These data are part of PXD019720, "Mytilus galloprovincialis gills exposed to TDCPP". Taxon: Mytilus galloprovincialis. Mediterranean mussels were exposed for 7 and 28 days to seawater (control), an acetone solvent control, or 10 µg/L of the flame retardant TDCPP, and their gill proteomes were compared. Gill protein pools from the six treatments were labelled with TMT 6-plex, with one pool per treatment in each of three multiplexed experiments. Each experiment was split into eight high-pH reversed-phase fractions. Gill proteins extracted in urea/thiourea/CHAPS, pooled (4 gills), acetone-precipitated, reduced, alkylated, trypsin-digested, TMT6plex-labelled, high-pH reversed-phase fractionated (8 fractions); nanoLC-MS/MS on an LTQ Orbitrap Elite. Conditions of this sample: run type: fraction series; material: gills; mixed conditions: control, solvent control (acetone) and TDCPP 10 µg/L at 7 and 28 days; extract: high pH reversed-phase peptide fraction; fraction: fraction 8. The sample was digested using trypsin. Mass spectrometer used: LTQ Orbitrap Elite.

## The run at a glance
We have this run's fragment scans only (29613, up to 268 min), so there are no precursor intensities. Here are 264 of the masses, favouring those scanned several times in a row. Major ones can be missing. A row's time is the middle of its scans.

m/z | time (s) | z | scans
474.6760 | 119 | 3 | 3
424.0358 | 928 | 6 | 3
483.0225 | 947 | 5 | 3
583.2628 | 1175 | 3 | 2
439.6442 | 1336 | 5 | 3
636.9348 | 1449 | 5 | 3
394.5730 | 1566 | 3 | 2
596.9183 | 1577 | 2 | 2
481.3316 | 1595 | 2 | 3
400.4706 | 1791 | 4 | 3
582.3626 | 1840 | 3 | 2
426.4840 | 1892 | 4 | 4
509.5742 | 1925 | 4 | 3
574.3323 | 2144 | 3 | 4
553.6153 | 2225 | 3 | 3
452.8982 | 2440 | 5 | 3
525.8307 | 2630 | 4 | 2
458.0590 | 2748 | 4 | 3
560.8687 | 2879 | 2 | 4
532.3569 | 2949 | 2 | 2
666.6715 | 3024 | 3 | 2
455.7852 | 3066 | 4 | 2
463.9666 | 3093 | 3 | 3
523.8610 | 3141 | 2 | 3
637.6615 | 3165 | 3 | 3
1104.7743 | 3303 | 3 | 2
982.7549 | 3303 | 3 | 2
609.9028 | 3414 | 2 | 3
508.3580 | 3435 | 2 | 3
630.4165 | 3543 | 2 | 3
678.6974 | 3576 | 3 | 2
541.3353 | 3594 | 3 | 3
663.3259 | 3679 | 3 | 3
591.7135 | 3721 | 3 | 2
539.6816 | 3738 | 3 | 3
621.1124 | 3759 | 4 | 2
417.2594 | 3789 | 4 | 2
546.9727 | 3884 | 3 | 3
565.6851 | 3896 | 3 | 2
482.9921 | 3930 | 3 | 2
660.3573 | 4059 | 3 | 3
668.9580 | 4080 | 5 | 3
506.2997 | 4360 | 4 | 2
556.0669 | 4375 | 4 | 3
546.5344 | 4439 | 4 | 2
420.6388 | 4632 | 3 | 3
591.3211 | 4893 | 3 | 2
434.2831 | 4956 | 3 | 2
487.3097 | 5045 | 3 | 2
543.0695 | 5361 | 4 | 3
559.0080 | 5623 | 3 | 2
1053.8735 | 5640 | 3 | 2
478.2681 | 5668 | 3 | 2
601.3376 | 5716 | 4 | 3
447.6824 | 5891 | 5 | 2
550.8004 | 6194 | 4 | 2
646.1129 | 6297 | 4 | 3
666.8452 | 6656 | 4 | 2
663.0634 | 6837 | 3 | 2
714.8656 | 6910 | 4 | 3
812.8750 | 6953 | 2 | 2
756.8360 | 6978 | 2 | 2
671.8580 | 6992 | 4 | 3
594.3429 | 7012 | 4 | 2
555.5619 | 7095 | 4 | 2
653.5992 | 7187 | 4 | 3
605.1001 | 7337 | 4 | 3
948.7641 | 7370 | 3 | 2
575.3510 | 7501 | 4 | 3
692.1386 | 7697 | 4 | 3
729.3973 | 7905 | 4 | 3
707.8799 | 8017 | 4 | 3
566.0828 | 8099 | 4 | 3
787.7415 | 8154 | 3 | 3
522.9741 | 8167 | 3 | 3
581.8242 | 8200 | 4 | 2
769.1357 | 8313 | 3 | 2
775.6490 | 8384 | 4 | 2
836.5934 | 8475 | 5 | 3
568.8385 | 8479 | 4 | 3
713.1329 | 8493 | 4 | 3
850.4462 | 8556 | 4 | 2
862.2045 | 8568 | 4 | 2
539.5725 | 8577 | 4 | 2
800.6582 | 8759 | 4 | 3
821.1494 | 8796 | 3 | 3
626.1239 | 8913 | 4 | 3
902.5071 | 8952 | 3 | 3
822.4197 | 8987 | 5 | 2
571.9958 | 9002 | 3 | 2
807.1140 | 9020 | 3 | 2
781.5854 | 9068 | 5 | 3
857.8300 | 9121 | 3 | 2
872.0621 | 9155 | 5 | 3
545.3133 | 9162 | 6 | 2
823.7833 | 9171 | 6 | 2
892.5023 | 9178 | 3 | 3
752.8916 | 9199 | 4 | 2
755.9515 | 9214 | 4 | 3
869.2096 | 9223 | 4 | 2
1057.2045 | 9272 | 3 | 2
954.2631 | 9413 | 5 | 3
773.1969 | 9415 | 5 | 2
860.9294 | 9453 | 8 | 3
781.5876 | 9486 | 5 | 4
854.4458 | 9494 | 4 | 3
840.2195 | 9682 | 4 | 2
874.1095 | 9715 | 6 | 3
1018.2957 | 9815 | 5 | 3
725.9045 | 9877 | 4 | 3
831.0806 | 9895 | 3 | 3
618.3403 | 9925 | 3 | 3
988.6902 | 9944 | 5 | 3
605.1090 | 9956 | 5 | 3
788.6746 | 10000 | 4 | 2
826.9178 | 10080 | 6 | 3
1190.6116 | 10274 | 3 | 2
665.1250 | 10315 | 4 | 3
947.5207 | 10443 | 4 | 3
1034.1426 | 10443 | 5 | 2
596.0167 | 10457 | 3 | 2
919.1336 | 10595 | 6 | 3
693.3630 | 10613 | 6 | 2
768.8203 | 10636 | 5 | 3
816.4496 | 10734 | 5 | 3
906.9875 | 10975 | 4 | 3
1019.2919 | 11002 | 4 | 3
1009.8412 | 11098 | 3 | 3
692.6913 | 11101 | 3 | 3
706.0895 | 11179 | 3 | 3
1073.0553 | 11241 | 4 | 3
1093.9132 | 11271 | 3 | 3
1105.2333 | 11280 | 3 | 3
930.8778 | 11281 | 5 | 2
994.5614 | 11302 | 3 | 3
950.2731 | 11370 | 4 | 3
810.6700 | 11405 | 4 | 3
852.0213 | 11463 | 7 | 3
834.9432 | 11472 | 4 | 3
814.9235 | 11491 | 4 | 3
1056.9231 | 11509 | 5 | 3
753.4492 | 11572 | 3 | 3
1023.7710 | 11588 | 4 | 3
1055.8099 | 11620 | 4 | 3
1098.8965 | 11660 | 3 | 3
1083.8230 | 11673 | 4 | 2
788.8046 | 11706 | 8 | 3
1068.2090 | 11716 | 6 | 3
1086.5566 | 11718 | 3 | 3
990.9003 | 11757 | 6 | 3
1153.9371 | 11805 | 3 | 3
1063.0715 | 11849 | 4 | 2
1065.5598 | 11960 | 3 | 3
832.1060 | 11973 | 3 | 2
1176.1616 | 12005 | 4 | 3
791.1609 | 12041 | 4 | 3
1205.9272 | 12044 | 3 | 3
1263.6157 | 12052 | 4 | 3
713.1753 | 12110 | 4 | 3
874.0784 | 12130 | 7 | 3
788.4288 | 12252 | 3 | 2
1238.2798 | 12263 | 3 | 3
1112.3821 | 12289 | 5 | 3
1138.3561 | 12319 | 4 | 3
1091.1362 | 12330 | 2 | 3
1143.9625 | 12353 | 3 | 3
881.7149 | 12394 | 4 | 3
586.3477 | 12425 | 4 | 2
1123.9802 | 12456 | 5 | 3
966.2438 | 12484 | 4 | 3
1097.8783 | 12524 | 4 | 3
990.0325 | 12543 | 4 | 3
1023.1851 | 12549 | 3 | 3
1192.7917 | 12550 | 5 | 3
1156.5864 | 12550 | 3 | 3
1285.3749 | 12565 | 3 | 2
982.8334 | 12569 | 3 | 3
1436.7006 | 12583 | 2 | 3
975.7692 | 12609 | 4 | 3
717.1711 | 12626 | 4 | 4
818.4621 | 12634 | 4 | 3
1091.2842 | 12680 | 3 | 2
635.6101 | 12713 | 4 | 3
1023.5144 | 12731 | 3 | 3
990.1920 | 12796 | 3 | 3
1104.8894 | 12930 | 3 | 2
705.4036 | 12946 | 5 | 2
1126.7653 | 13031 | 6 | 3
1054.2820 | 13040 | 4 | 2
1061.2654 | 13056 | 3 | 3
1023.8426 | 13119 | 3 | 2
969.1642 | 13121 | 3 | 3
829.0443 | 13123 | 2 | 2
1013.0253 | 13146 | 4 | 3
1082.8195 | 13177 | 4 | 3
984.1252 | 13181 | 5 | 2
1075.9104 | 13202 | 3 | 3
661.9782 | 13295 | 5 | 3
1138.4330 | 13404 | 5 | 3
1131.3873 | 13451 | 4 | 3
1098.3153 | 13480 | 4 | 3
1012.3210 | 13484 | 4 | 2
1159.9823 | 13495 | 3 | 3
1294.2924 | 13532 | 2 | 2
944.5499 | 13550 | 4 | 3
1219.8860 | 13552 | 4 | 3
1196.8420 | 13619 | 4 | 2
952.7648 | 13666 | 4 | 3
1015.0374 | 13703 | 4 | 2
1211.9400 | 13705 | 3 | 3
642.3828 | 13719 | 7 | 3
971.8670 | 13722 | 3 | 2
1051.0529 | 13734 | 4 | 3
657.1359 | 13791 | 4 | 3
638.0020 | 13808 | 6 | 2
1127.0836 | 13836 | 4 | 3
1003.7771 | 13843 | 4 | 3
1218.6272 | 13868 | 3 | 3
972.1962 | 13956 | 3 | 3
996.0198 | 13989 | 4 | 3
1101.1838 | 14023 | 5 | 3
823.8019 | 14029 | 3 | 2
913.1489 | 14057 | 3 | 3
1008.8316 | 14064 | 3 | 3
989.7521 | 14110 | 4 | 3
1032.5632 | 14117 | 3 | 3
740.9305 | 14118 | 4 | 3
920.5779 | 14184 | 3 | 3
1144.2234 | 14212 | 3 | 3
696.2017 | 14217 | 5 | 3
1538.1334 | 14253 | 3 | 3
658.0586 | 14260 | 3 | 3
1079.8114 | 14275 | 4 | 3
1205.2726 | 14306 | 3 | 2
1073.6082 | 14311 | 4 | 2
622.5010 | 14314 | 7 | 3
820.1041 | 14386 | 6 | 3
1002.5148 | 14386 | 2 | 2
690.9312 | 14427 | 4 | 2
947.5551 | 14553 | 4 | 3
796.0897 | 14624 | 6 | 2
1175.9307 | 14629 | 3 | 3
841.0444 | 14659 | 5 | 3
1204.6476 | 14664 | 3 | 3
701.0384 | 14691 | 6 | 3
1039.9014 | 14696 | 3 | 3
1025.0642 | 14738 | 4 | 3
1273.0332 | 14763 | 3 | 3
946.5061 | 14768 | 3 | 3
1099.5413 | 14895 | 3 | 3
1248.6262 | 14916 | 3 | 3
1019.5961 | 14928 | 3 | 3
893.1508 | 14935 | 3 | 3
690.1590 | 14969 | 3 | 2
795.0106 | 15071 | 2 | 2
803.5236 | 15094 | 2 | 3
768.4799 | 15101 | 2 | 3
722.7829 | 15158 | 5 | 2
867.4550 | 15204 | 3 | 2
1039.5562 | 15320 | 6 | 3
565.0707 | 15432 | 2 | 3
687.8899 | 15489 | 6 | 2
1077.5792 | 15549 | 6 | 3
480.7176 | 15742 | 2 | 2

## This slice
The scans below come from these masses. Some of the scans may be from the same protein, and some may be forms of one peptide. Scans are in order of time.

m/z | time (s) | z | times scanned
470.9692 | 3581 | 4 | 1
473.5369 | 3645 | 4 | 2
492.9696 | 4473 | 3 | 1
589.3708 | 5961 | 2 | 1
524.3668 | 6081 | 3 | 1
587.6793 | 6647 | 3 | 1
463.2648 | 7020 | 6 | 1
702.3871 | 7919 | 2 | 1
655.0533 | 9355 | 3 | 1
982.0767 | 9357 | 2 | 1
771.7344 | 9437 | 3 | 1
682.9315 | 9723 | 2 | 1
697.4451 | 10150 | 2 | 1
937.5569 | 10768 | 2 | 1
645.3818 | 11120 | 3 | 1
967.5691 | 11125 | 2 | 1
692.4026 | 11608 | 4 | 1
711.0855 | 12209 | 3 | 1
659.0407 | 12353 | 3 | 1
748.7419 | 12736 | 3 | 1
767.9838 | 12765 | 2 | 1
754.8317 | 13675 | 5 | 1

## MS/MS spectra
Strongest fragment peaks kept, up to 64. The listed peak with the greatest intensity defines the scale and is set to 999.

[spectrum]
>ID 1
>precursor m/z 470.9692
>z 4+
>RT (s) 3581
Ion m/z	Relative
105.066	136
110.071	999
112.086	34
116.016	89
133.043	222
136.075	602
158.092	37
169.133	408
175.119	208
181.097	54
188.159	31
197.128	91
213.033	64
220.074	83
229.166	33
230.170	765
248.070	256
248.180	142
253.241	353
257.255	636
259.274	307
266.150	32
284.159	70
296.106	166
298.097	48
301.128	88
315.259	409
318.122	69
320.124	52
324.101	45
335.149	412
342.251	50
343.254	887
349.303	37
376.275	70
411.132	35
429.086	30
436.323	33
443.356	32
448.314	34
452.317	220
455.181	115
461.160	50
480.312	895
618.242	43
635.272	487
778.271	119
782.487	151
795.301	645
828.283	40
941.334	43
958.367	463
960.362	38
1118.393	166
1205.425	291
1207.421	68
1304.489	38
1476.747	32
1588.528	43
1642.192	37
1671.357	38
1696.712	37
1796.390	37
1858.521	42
Plausible peptides:
1) [TMT6plex]-LHPVSC[Carbamidomethyl]YC[Carbamidomethyl]YHC[Carbamidomethyl]R | near certain
Source protein: Myticin C (MGAL_10B094627, A0A8B6HCT9)
Marked peaks:
110.071 → imm H
112.086 → imm R-NH3
133.043 → imm C(cam)
136.075 → imm Y
158.092 → y1-NH3
169.133 → internal PV-CO
175.119 → y1
197.128 → internal PV
220.074 → internal SC[Carbamidomethyl]-CO
230.170 → whole tag
248.070 → internal SC[Carbamidomethyl]
266.150 → internal PVS-H2O
284.159 → internal PVS
296.106 → internal C[Carbamidomethyl]Y-CO
298.097 → internal HC[Carbamidomethyl]
301.128 → internal YH
315.259 → a1
318.122 → y2-NH3
320.124 → y6(3+)
324.101 → internal C[Carbamidomethyl]Y
335.149 → y2
343.254 → b1
411.132 → internal SC[Carbamidomethyl]Y
452.317 → a2
455.181 → y3-NH3
461.160 → internal C[Carbamidomethyl]YH
480.312 → b2
618.242 → y4-NH3
635.272 → y4
778.271 → y5-NH3
795.301 → y5
941.334 → y6-NH3
958.367 → y6
1118.393 → y7
1205.425 → y8
1304.489 → y9

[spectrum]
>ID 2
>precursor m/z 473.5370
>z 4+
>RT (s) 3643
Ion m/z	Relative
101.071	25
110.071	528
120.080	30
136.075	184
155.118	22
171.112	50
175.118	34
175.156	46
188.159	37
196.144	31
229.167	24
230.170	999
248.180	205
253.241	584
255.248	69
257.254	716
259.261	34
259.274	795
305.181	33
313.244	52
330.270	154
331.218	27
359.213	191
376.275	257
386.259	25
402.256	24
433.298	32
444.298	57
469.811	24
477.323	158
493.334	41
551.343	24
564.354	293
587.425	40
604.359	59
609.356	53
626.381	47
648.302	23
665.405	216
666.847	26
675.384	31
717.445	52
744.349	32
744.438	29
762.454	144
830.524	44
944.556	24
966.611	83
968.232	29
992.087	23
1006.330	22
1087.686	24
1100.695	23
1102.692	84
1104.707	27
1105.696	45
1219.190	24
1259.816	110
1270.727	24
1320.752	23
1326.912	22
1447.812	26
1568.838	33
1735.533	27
Plausible peptides:
1) [TMT6plex]-ELHK[TMT6plex]YPTSTK[TMT6plex] | near certain
Source protein: Uncharacterized protein (MGAL_10B019303, A0A8B6C9C6)
Marked peaks:
110.071 → imm H
136.075 → imm Y
230.170 → whole tag
305.181 → b3(2+)
331.218 → a1
359.213 → b1
376.275 → y1
444.298 → a2
477.323 → y2
564.354 → y3
609.356 → b3
665.405 → y4
744.438 → y5-H2O
762.454 → y5
966.611 → b4

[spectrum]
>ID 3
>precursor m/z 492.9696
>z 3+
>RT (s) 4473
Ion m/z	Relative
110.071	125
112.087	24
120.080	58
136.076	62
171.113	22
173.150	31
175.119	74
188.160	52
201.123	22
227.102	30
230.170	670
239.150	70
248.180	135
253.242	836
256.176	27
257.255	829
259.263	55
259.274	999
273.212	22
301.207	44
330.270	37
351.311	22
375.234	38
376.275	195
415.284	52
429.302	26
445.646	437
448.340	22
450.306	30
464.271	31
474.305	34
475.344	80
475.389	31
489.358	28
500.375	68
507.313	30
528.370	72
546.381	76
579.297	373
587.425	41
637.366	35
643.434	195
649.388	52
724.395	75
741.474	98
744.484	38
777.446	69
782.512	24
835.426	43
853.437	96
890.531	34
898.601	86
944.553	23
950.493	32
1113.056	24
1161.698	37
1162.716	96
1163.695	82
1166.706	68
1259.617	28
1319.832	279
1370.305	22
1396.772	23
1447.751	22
Plausible peptides:
1) [TMT6plex]-AYDVRPAVK[TMT6plex] | near certain
Source protein: NAD(P) transhydrogenase, mitochondrial (MGAL_10B079845, A0A8B6HSX3)
Marked peaks:
112.087 → imm R-NH3
136.076 → imm Y
230.170 → whole tag
273.212 → a1
301.207 → b1
376.275 → y1
464.271 → b2
475.344 → y2
528.370 → y3-H2O
546.381 → y3
579.297 → b3
643.434 → y4
782.512 → y5-NH3
898.601 → y6

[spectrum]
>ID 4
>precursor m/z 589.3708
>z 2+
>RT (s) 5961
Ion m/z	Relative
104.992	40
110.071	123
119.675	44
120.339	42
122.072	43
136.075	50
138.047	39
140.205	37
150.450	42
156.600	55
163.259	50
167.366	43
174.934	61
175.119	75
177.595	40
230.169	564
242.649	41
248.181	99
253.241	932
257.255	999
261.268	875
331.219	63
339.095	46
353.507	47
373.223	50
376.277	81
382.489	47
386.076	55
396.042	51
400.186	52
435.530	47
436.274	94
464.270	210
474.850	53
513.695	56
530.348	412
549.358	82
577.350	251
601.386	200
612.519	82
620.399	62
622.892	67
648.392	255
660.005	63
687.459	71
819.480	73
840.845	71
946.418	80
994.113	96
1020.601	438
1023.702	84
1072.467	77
Plausible peptides:
1) [TMT6plex]-SFIAPGK[TMT6plex] | very likely
Source protein: Caspase 7 (MGAL_10B076107, A0A8B6EQN3)
Marked peaks:
230.169 → whole tag
376.277 → y1
436.274 → a2
464.270 → b2
530.348 → y3
549.358 → a3
577.350 → b3
601.386 → y4
620.399 → a4
648.392 → b4

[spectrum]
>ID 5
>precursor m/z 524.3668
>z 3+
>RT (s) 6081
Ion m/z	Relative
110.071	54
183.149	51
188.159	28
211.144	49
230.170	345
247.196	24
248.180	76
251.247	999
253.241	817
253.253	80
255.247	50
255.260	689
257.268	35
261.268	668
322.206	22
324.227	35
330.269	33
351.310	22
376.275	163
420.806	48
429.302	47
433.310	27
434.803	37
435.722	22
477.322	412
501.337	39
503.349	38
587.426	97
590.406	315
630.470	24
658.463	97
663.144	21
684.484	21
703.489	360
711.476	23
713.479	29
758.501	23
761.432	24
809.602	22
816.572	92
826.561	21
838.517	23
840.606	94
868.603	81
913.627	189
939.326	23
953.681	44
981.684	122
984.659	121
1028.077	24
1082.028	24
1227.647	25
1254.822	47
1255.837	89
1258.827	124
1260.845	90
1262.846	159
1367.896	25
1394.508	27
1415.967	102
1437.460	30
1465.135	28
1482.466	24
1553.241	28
Plausible peptides:
1) [TMT6plex]-K[TMT6plex]APILITK[TMT6plex] | near certain
Source protein: NAD(P) transhydrogenase, mitochondrial (MGAL_10B079845, A0A8B6HSX3)
Marked peaks:
230.170 → whole tag
324.227 → internal PIL
376.275 → y1
434.803 → b4(2+)
477.322 → y2
587.426 → b1
590.406 → y3
630.470 → a2
658.463 → b2
703.489 → y4
816.572 → y5
840.606 → a4
868.603 → b4
913.627 → y6
981.684 → b5
984.659 → y7

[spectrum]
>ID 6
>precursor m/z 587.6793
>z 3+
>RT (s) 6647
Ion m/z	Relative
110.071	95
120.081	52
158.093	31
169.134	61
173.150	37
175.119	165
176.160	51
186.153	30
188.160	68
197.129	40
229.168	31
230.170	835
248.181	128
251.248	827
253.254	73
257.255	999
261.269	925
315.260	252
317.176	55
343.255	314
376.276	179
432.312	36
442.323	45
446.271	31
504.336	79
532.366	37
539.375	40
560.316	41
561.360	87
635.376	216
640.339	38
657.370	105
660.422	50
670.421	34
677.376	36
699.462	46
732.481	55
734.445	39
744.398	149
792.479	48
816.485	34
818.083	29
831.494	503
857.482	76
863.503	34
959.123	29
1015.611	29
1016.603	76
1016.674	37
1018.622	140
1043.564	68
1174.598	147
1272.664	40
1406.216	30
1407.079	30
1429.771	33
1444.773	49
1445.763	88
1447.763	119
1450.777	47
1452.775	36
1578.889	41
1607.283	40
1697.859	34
Plausible peptides:
1) [TMT6plex]-K[TMT6plex]MWLSPNGTIR | very likely
Source protein: Isocitrate dehydrogenase [NADP] (I1VYX6)
Marked peaks:
158.093 → y1-NH3
175.119 → y1
230.170 → whole tag
446.271 → y4
560.316 → y5
640.339 → y6-NH3
657.370 → y6
744.398 → y7
857.482 → y8
1043.564 → y9
1174.598 → y10

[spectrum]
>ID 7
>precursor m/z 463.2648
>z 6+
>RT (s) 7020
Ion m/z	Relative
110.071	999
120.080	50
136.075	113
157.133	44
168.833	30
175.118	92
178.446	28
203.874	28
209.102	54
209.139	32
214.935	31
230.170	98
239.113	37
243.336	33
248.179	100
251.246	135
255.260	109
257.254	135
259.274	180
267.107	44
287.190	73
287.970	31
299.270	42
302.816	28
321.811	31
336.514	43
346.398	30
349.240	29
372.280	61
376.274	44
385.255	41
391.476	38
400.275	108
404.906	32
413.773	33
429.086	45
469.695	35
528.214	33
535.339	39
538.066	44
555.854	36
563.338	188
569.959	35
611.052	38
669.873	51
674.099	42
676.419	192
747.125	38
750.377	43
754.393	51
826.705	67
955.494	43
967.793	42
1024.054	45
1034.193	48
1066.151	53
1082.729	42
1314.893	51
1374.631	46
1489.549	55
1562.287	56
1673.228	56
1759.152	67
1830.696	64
Plausible peptides:
1) [TMT6plex]-GLYLHEIAHALGVVHEHQRPIR | likely
Source protein: Metalloendopeptidase (MGAL_10B038792, A0A8B6CNH6), if the peptide is right
Marked peaks:
110.071 → imm H
136.075 → imm Y
175.118 → y1
209.102 → internal AH
230.170 → whole tag
239.113 → internal HE-CO
267.107 → internal HE
287.190 → b1
372.280 → a2
385.255 → y3
400.275 → b2
535.339 → a3
563.338 → b3
676.419 → b4

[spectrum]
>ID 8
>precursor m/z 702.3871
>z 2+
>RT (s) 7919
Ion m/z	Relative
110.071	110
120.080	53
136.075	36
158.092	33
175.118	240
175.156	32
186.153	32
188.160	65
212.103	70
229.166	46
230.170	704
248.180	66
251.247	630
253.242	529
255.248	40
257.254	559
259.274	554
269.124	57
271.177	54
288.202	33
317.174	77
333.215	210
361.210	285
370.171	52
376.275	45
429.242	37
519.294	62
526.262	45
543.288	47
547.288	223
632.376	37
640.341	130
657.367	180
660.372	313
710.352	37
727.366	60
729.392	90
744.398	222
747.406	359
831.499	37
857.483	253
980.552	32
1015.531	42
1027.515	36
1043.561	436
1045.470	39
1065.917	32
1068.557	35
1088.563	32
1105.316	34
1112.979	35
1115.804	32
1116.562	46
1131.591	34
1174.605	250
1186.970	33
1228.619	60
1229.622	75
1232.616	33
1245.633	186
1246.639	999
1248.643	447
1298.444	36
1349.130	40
Compared with scan 6, the neutral mass is about 357.26 Da lighter. Recurring here: scan 6's y1, y6, y7, y8 and y9.
Plausible peptides:
1) [TMT6plex]-MWLSPNGTIR | near certain
Source protein: Isocitrate dehydrogenase [NADP] (I1VYX6)
Marked peaks:
158.092 → y1-NH3
175.118 → y1
230.170 → whole tag
269.124 → internal PNG
271.177 → y2-NH3
288.202 → y2
333.215 → a1
361.210 → b1
370.171 → internal PNGT
429.242 → y8(2+)
519.294 → a2
543.288 → y5-NH3
547.288 → b2
632.376 → a3
640.341 → y6-NH3
657.367 → y6
660.372 → b3
727.366 → y7-NH3
729.392 → b4-H2O
744.398 → y7
747.406 → b4
857.483 → y8
1043.561 → y9
1116.562 → b8

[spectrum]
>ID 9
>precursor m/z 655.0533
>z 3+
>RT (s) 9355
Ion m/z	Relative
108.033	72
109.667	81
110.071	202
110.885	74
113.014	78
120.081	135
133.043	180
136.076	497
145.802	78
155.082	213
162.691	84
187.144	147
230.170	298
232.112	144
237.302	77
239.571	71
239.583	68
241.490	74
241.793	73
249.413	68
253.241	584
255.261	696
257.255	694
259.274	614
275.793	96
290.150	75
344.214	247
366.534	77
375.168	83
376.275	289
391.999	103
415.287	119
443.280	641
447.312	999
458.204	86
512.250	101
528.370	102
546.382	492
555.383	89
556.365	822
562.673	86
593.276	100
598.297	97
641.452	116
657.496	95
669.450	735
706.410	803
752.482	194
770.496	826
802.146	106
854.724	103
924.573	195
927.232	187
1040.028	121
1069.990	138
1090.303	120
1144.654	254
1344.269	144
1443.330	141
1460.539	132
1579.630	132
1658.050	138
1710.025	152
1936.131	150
Plausible peptides:
1) [TMT6plex]-NVIITPGYGLC[Carbamidomethyl]VAK[TMT6plex] | near certain
Source protein: NAD(P) transhydrogenase, mitochondrial (MGAL_10B079845, A0A8B6HSX3)
Marked peaks:
133.043 → imm C(cam)
136.076 → imm Y
155.082 → internal PG
230.170 → whole tag
344.214 → b1
375.168 → internal PGYG
376.275 → y1
415.287 → a2
443.280 → b2
447.312 → y2
528.370 → a3
546.382 → y3
556.365 → b3
641.452 → a4
669.450 → b4
706.410 → y4
752.482 → b5-H2O
770.496 → b5
924.573 → b7
1144.654 → b9

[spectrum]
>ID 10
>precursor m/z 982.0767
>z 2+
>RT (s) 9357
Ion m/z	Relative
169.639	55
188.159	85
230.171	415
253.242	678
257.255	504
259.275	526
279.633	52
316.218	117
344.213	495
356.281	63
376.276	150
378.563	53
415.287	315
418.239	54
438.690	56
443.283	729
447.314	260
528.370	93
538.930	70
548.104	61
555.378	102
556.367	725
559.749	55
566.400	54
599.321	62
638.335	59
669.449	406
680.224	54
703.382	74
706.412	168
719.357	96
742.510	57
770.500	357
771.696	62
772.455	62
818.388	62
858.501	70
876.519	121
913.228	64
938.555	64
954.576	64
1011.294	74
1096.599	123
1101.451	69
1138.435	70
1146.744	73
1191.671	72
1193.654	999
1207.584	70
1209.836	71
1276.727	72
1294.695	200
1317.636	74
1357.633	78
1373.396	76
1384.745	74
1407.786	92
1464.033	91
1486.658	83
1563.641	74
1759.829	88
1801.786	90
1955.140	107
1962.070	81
The same neutral mass as scan 9, at another charge and at about the same time. The peaks in common include that scan's b1, b2, b3, b4, b5, y1, y2 and y4.
Plausible peptides:
1) [TMT6plex]-NVIITPGYGLC[Carbamidomethyl]VAK[TMT6plex] | near certain
Source protein: NAD(P) transhydrogenase, mitochondrial (MGAL_10B079845, A0A8B6HSX3)
Marked peaks:
230.171 → whole tag
316.218 → a1
344.213 → b1
376.276 → y1
415.287 → a2
443.283 → b2
447.314 → y2
528.370 → a3
556.367 → b3
669.449 → b4
706.412 → y4
770.500 → b5
876.519 → y6
1096.599 → y8
1193.654 → y9
1294.695 → y10
1407.786 → y11

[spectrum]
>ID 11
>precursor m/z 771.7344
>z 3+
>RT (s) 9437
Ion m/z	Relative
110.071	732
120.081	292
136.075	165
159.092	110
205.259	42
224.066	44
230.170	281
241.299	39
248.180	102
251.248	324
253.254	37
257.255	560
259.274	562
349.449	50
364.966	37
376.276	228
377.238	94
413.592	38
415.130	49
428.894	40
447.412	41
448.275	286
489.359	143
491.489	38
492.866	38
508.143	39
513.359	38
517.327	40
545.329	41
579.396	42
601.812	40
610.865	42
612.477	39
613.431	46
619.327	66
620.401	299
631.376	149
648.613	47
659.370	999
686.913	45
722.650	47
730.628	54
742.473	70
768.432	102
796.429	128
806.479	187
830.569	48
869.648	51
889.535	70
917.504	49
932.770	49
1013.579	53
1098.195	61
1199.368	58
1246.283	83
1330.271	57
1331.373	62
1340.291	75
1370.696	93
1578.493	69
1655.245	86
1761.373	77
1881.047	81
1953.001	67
Plausible peptides:
1) [TMT6plex]-FAPNHFSGYEQWMIK[TMT6plex] | near certain
Source protein: Metalloendopeptidase (MGAL_10B038792, A0A8B6CNH6)
Marked peaks:
110.071 → imm H
120.081 → imm F
136.075 → imm Y
159.092 → imm W
230.170 → whole tag
376.276 → y1
377.238 → b1
448.275 → b2
489.359 → y2
545.329 → b3
620.401 → y3
631.376 → a4
659.370 → b4
768.432 → a5
796.429 → b5
806.479 → y4
917.504 → y5-NH3
1370.696 → y9

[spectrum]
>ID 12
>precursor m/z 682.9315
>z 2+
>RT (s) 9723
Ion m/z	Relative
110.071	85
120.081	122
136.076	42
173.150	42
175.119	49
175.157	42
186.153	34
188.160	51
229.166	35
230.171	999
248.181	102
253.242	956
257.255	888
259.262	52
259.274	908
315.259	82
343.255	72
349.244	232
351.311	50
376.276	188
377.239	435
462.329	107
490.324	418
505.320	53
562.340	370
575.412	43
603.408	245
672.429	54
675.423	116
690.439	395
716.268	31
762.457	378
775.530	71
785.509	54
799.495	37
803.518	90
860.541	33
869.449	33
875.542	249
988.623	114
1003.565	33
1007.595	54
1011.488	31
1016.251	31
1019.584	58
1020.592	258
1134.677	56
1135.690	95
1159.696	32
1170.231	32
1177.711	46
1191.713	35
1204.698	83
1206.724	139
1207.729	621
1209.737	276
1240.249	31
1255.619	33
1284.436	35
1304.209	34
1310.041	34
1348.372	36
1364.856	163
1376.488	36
Plausible peptides:
1) [TMT6plex]-FLLSIGEK[TMT6plex] | near certain
Source protein: NAD(P) transhydrogenase, mitochondrial (MGAL_10B079845, A0A8B6HSX3)
Marked peaks:
120.081 → imm F
230.171 → whole tag
349.244 → a1
376.276 → y1
377.239 → b1
462.329 → a2
490.324 → b2
505.320 → y2
562.340 → y3
575.412 → a3
603.408 → b3
672.429 → b4-H2O
675.423 → y4
690.439 → b4
762.457 → y5
775.530 → a5
785.509 → b5-H2O
803.518 → b5
860.541 → b6
875.542 → y6
988.623 → y7
1364.856 → precursor

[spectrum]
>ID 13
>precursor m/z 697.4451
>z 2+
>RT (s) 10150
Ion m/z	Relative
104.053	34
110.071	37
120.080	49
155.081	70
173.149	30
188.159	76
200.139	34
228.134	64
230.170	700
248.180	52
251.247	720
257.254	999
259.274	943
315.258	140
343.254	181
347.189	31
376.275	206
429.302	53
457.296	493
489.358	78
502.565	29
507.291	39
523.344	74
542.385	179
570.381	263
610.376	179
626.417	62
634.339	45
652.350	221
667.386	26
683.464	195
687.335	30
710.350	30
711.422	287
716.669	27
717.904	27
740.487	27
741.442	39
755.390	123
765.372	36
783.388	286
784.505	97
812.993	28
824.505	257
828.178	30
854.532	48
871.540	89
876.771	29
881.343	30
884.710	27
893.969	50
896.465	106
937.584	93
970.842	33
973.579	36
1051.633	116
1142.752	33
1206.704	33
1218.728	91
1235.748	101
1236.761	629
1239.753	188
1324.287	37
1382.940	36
Plausible peptides:
1) [TMT6plex]-LNILTSFK[TMT6plex] | near certain
Source protein: Endoplasmic reticulum resident protein 29 (MGAL_10B002933, A0A8B6FHR2)
Marked peaks:
120.080 → imm F
230.170 → whole tag
315.258 → a1
343.254 → b1
376.275 → y1
429.302 → a2
457.296 → b2
523.344 → y2
542.385 → a3
570.381 → b3
610.376 → y3
683.464 → b4
711.422 → y4
784.505 → b5
824.505 → y5
871.540 → b6
937.584 → y6
1051.633 → y7

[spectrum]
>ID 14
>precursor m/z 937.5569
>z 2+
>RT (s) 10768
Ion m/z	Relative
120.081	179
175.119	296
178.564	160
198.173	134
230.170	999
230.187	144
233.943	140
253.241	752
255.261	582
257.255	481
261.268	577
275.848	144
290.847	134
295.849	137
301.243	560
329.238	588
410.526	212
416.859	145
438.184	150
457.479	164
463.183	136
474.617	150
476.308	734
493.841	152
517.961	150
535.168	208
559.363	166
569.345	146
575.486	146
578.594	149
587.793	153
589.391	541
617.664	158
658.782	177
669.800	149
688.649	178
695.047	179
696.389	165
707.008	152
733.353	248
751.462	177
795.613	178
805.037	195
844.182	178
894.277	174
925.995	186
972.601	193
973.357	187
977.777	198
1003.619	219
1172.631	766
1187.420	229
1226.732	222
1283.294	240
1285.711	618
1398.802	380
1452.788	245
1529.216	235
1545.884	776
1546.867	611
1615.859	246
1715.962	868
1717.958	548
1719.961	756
Plausible peptides:
1) [TMT6plex]-VFIIGGGVAGLSAVGTAR | very likely
Source protein: NAD(P) transhydrogenase, mitochondrial (MGAL_10B079845, A0A8B6HSX3)
Marked peaks:
120.081 → imm F
175.119 → y1
230.170 → whole tag
301.243 → a1
329.238 → b1
476.308 → b2
589.391 → b3
972.601 → b8
1172.631 → y14
1285.711 → y15
1398.802 → y16
1545.884 → y17

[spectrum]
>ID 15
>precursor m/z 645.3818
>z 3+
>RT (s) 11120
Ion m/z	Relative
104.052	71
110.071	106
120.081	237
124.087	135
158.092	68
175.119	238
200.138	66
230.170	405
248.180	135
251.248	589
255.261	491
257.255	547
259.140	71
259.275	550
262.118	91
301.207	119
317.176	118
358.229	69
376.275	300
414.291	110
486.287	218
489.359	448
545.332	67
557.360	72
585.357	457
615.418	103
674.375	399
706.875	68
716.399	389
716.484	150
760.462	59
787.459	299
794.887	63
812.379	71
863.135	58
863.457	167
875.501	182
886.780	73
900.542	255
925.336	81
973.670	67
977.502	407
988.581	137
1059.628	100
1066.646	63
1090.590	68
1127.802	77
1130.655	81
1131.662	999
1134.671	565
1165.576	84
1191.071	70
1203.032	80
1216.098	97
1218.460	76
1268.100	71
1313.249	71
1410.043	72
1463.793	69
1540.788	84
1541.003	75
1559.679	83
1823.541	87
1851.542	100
Plausible peptides:
1) [TMT6plex]-QQVMFNLQNLIK[TMT6plex] | near certain
Source protein: Aldehyde dehydrogenase domain-containing protein (MGAL_10B070901, A0A8B6EUV2)
Marked peaks:
104.052 → imm M
120.081 → imm F
230.170 → whole tag
358.229 → b1
376.275 → y1
486.287 → b2
489.359 → y2
557.360 → a3
585.357 → b3
716.399 → b4
716.484 → y4
863.457 → b5
977.502 → b6
1090.590 → b7
Further peaks fit a co-eluting peptide: [TMT6plex]-ALMEILLTR, 2+, precursor 644.90. Ions: y1 175.119, b2 414.291, b3 545.332, y5 615.418, b4 674.375, b5 787.459, y7 875.501, b6 900.542, y8 988.581

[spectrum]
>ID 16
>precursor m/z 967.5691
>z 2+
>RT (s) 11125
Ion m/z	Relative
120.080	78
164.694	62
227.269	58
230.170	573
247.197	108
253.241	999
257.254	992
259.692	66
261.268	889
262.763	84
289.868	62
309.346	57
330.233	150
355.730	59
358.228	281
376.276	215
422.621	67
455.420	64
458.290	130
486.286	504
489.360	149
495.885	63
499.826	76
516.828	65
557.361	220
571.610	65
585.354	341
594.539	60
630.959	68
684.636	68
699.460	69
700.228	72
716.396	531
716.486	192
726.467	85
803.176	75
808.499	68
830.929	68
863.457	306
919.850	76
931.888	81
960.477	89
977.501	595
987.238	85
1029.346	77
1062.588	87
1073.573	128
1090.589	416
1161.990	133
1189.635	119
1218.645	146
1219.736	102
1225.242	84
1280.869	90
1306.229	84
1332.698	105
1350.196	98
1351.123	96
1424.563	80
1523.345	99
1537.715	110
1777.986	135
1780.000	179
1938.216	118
The same neutral mass as scan 15, in a different charge state and at about the same time. The peaks in common include that scan's b3, b4, b5, b6, b7, y1, y2 and y4.
Plausible peptides:
1) [TMT6plex]-QQVMFNLQNLIK[TMT6plex] | near certain
Source protein: Aldehyde dehydrogenase domain-containing protein (MGAL_10B070901, A0A8B6EUV2)
Marked peaks:
120.080 → imm F
230.170 → whole tag
330.233 → a1
358.228 → b1
376.276 → y1
458.290 → a2
486.286 → b2
489.360 → y2
557.361 → a3
585.354 → b3
699.460 → y4-NH3
716.396 → b4
716.486 → y4
863.457 → b5
960.477 → b6-NH3
977.501 → b6
1062.588 → a7
1073.573 → b7-NH3
1090.589 → b7
1218.645 → b8
1332.698 → b9

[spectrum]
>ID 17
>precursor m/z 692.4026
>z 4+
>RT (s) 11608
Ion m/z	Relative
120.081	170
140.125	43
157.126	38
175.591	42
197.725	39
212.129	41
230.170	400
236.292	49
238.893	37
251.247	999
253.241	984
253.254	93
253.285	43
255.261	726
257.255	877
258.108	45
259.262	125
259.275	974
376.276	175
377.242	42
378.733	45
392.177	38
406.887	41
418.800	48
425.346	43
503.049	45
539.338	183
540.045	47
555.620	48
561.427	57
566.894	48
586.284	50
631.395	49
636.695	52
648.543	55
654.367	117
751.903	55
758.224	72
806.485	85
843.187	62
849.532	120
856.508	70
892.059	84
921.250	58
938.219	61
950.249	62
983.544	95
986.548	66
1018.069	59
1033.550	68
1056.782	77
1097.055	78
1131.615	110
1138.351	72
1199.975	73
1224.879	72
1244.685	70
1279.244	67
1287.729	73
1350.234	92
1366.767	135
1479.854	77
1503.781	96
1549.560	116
Plausible peptides:
1) [TMT6plex]-FK[TMT6plex]DIFQEIFEK[TMT6plex]DYK[TMT6plex] | very likely
Source protein: Isocitrate dehydrogenase [NADP] (I1VYX6)
Marked peaks:
120.081 → imm F
230.170 → whole tag
376.276 → y1
377.242 → b1
539.338 → y2
654.367 → y3
849.532 → b3
1287.729 → y6
1366.767 → b7
1479.854 → b8

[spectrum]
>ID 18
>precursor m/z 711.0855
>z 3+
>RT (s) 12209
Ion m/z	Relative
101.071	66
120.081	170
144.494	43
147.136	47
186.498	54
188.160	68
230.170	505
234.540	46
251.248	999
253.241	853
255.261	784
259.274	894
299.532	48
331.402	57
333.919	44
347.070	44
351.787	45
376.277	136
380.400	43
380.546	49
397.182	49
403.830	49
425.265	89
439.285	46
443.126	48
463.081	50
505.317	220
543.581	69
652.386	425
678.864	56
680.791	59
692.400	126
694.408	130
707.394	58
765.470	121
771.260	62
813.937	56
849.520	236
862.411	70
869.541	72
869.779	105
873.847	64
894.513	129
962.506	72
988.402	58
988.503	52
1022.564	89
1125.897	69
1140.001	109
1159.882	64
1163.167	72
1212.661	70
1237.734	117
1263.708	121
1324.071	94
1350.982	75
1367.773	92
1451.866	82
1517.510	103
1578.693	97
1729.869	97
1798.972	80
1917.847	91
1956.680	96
Relative to scan 17, this peptide measures about 635.35 Da lighter. Shared peaks include scan 17's b3 and y1. Moved by the same mass: scan 17's y6 to 652.386 (y3 here).
Plausible peptides:
1) [TMT6plex]-FK[TMT6plex]DIFQEIFEK[TMT6plex] | near certain
Source protein: Isocitrate dehydrogenase [NADP] (I1VYX6)
Marked peaks:
101.071 → imm Q
120.081 → imm F
230.170 → whole tag
376.277 → y1
425.265 → b3(2+)
505.317 → y2
652.386 → y3
765.470 → y4
849.520 → b3
894.513 → y5
1022.564 → y6
1237.734 → b6

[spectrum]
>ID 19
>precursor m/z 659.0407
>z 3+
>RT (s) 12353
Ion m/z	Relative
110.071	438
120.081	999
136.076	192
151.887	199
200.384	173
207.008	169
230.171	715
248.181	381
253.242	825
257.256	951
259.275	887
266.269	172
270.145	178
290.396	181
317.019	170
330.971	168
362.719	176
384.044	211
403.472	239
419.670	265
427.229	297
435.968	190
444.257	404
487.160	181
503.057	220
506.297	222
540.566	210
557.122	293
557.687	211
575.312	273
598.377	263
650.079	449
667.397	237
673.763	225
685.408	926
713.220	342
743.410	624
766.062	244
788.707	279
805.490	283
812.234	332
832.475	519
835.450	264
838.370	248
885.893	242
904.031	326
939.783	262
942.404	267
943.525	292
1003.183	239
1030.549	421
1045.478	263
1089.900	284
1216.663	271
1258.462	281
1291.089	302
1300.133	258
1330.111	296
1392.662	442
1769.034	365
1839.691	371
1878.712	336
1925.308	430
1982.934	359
Plausible peptides:
1) [TMT6plex]-TPIGSFLSSLAEVPATR | very likely
Source protein: acetyl-CoA C-acetyltransferase (MGAL_10B000236, A0A8B6D2J5)
Marked peaks:
120.081 → imm F
230.171 → whole tag
270.145 → internal PAT
427.229 → y4-NH3
444.257 → y4
598.377 → b4
667.397 → b5-H2O
685.408 → b5
743.410 → y7
832.475 → b6
943.525 → y9
1030.549 → y10

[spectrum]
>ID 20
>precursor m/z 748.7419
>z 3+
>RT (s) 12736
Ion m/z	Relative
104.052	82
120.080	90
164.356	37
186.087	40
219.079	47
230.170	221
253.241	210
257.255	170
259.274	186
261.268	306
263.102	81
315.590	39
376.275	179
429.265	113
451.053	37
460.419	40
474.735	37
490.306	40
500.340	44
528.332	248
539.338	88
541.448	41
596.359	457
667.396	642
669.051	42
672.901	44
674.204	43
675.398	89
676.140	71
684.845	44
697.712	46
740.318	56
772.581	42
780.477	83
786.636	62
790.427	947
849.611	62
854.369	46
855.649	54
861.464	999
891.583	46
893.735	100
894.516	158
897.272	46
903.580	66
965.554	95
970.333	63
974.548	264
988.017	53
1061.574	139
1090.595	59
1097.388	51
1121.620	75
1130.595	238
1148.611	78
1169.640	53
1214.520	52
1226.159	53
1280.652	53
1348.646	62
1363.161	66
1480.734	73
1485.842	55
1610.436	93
Plausible peptides:
1) [TMT6plex]-AQVFDALSSMANIAGYK[TMT6plex] | near certain
Source protein: NAD(P) transhydrogenase, mitochondrial (MGAL_10B079845, A0A8B6HSX3)
Marked peaks:
104.052 → imm M
120.080 → imm F
186.087 → internal AN
219.079 → internal SM
230.170 → whole tag
263.102 → internal FD
376.275 → y1
429.265 → b2
500.340 → a3
528.332 → b3
539.338 → y2
596.359 → y3
667.396 → y4
675.398 → b4
780.477 → y5
790.427 → b5
861.464 → b6
894.516 → y6
965.554 → y7
974.548 → b7
1061.574 → b8
1130.595 → b9-H2O
1148.611 → b9

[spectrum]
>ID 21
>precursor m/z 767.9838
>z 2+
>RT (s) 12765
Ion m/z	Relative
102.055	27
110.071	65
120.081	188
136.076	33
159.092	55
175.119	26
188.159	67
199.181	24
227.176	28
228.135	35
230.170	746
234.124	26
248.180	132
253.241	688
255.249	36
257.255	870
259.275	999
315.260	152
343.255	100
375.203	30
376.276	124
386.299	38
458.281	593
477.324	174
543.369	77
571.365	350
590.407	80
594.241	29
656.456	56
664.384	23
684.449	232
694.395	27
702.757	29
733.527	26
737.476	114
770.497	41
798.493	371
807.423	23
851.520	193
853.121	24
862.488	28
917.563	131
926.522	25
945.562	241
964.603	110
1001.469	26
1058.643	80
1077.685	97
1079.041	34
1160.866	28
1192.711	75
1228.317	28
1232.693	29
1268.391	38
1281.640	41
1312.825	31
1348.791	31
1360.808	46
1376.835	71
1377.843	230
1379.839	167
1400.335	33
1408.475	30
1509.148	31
Plausible peptides:
1) [TMT6plex]-IDLLNFITK[TMT6plex] | near certain
Source protein: Cystathionine beta-synthase (MGAL_10B066050, A0A8B6FZ20)
Marked peaks:
120.081 → imm F
230.170 → whole tag
315.260 → a1
343.255 → b1
375.203 → internal LNF
376.276 → y1
458.281 → b2
477.324 → y2
543.369 → a3
571.365 → b3
590.407 → y3
656.456 → a4
684.449 → b4
737.476 → y4
770.497 → a5
798.493 → b5
851.520 → y5
917.563 → a6
945.562 → b6
964.603 → y6
1058.643 → b7
1077.685 → y7
1192.711 → y8

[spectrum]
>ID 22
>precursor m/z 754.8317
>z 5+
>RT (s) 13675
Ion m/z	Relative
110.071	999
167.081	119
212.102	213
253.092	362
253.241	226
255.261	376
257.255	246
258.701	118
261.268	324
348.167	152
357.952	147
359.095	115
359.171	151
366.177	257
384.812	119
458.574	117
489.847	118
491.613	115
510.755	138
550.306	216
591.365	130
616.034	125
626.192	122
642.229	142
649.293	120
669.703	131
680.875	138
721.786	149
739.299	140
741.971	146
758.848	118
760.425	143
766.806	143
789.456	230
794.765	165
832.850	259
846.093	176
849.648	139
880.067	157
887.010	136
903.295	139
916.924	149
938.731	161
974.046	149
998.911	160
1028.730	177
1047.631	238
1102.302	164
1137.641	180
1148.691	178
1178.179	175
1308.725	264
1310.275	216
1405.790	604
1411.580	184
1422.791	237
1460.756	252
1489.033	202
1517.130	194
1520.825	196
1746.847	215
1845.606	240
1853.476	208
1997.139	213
Plausible peptides:
1) [TMT6plex]-K[TMT6plex]FDWITLVDVLHDLPNPNFSISDIK[TMT6plex]R | toss-up
Source protein: Methyltransferase domain-containing protein (MGAL_10B004477, A0A8B6G3T4), if the peptide is right
Marked peaks:
110.071 → imm H
760.425 → y11(2+)
1047.631 → y7
1148.691 → b5
1308.725 → y9
1405.790 → y10

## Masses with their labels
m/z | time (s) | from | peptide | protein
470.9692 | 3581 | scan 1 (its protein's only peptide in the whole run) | [TMT6plex]-LHPVSC[Carbamidomethyl]YC[Carbamidomethyl]YHC[Carbamidomethyl]R | Myticin C (A0A8B6HCT9) (rests on one peptide)
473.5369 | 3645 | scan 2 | [TMT6plex]-ELHK[TMT6plex]YPTSTK[TMT6plex] | Uncharacterized protein (A0A8B6C9C6)
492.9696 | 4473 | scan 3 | [TMT6plex]-AYDVRPAVK[TMT6plex] | NAD(P) transhydrogenase, mitochondrial (A0A8B6HSX3)
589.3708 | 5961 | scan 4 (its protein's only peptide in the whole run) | [TMT6plex]-SFIAPGK[TMT6plex] | Caspase 7 (A0A8B6EQN3) (rests on one peptide)
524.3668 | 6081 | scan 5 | [TMT6plex]-K[TMT6plex]APILITK[TMT6plex] | NAD(P) transhydrogenase, mitochondrial (A0A8B6HSX3)
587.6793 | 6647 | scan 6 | [TMT6plex]-K[TMT6plex]MWLSPNGTIR | Isocitrate dehydrogenase [NADP] (I1VYX6)
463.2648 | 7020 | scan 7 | [TMT6plex]-GLYLHEIAHALGVVHEHQRPIR (uncertain) | Metalloendopeptidase (A0A8B6CNH6), if the peptide is right
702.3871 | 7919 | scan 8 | [TMT6plex]-MWLSPNGTIR | Isocitrate dehydrogenase [NADP] (I1VYX6)
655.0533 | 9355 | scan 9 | [TMT6plex]-NVIITPGYGLC[Carbamidomethyl]VAK[TMT6plex] | NAD(P) transhydrogenase, mitochondrial (A0A8B6HSX3)
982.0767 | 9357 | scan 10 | [TMT6plex]-NVIITPGYGLC[Carbamidomethyl]VAK[TMT6plex] | NAD(P) transhydrogenase, mitochondrial (A0A8B6HSX3)
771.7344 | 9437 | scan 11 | [TMT6plex]-FAPNHFSGYEQWMIK[TMT6plex] | Metalloendopeptidase (A0A8B6CNH6)
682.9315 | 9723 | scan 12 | [TMT6plex]-FLLSIGEK[TMT6plex] | NAD(P) transhydrogenase, mitochondrial (A0A8B6HSX3)
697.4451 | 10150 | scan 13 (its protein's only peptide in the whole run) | [TMT6plex]-LNILTSFK[TMT6plex] | Endoplasmic reticulum resident protein 29 (A0A8B6FHR2) (rests on one peptide)
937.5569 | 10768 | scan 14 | [TMT6plex]-VFIIGGGVAGLSAVGTAR | NAD(P) transhydrogenase, mitochondrial (A0A8B6HSX3)
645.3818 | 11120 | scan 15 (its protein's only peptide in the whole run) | [TMT6plex]-QQVMFNLQNLIK[TMT6plex] | Aldehyde dehydrogenase domain-containing protein (A0A8B6EUV2) (rests on one peptide)
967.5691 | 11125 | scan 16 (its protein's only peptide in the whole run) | [TMT6plex]-QQVMFNLQNLIK[TMT6plex] | Aldehyde dehydrogenase domain-containing protein (A0A8B6EUV2) (rests on one peptide)
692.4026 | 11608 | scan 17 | [TMT6plex]-FK[TMT6plex]DIFQEIFEK[TMT6plex]DYK[TMT6plex] | Isocitrate dehydrogenase [NADP] (I1VYX6)
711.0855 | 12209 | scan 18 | [TMT6plex]-FK[TMT6plex]DIFQEIFEK[TMT6plex] | Isocitrate dehydrogenase [NADP] (I1VYX6)
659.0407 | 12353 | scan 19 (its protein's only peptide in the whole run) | [TMT6plex]-TPIGSFLSSLAEVPATR | acetyl-CoA C-acetyltransferase (A0A8B6D2J5) (rests on one peptide)
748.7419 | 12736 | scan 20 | [TMT6plex]-AQVFDALSSMANIAGYK[TMT6plex] | NAD(P) transhydrogenase, mitochondrial (A0A8B6HSX3)
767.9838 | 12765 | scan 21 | [TMT6plex]-IDLLNFITK[TMT6plex] | Cystathionine beta-synthase (A0A8B6FZ20)
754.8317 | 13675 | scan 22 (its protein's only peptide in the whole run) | [TMT6plex]-K[TMT6plex]FDWITLVDVLHDLPNPNFSISDIK[TMT6plex]R (uncertain) | Methyltransferase domain-containing protein (A0A8B6G3T4), if the peptide is right (rests on one peptide)

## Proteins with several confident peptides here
- Scans 3, 5, 9, 10, 12, 14 and 20: 6 peptides of NAD(P) transhydrogenase, mitochondrial (MGAL_10B079845, A0A8B6HSX3). These scans cover residues 175-191, 219-236, 244-252, 316-323, 387-394 and 907-920 of its 1068 residues.
- Scans 6, 8, 17 and 18: 4 peptides of Isocitrate dehydrogenase [NADP] (I1VYX6). These scans cover residues 128-138 and 260-273 of its 448 residues.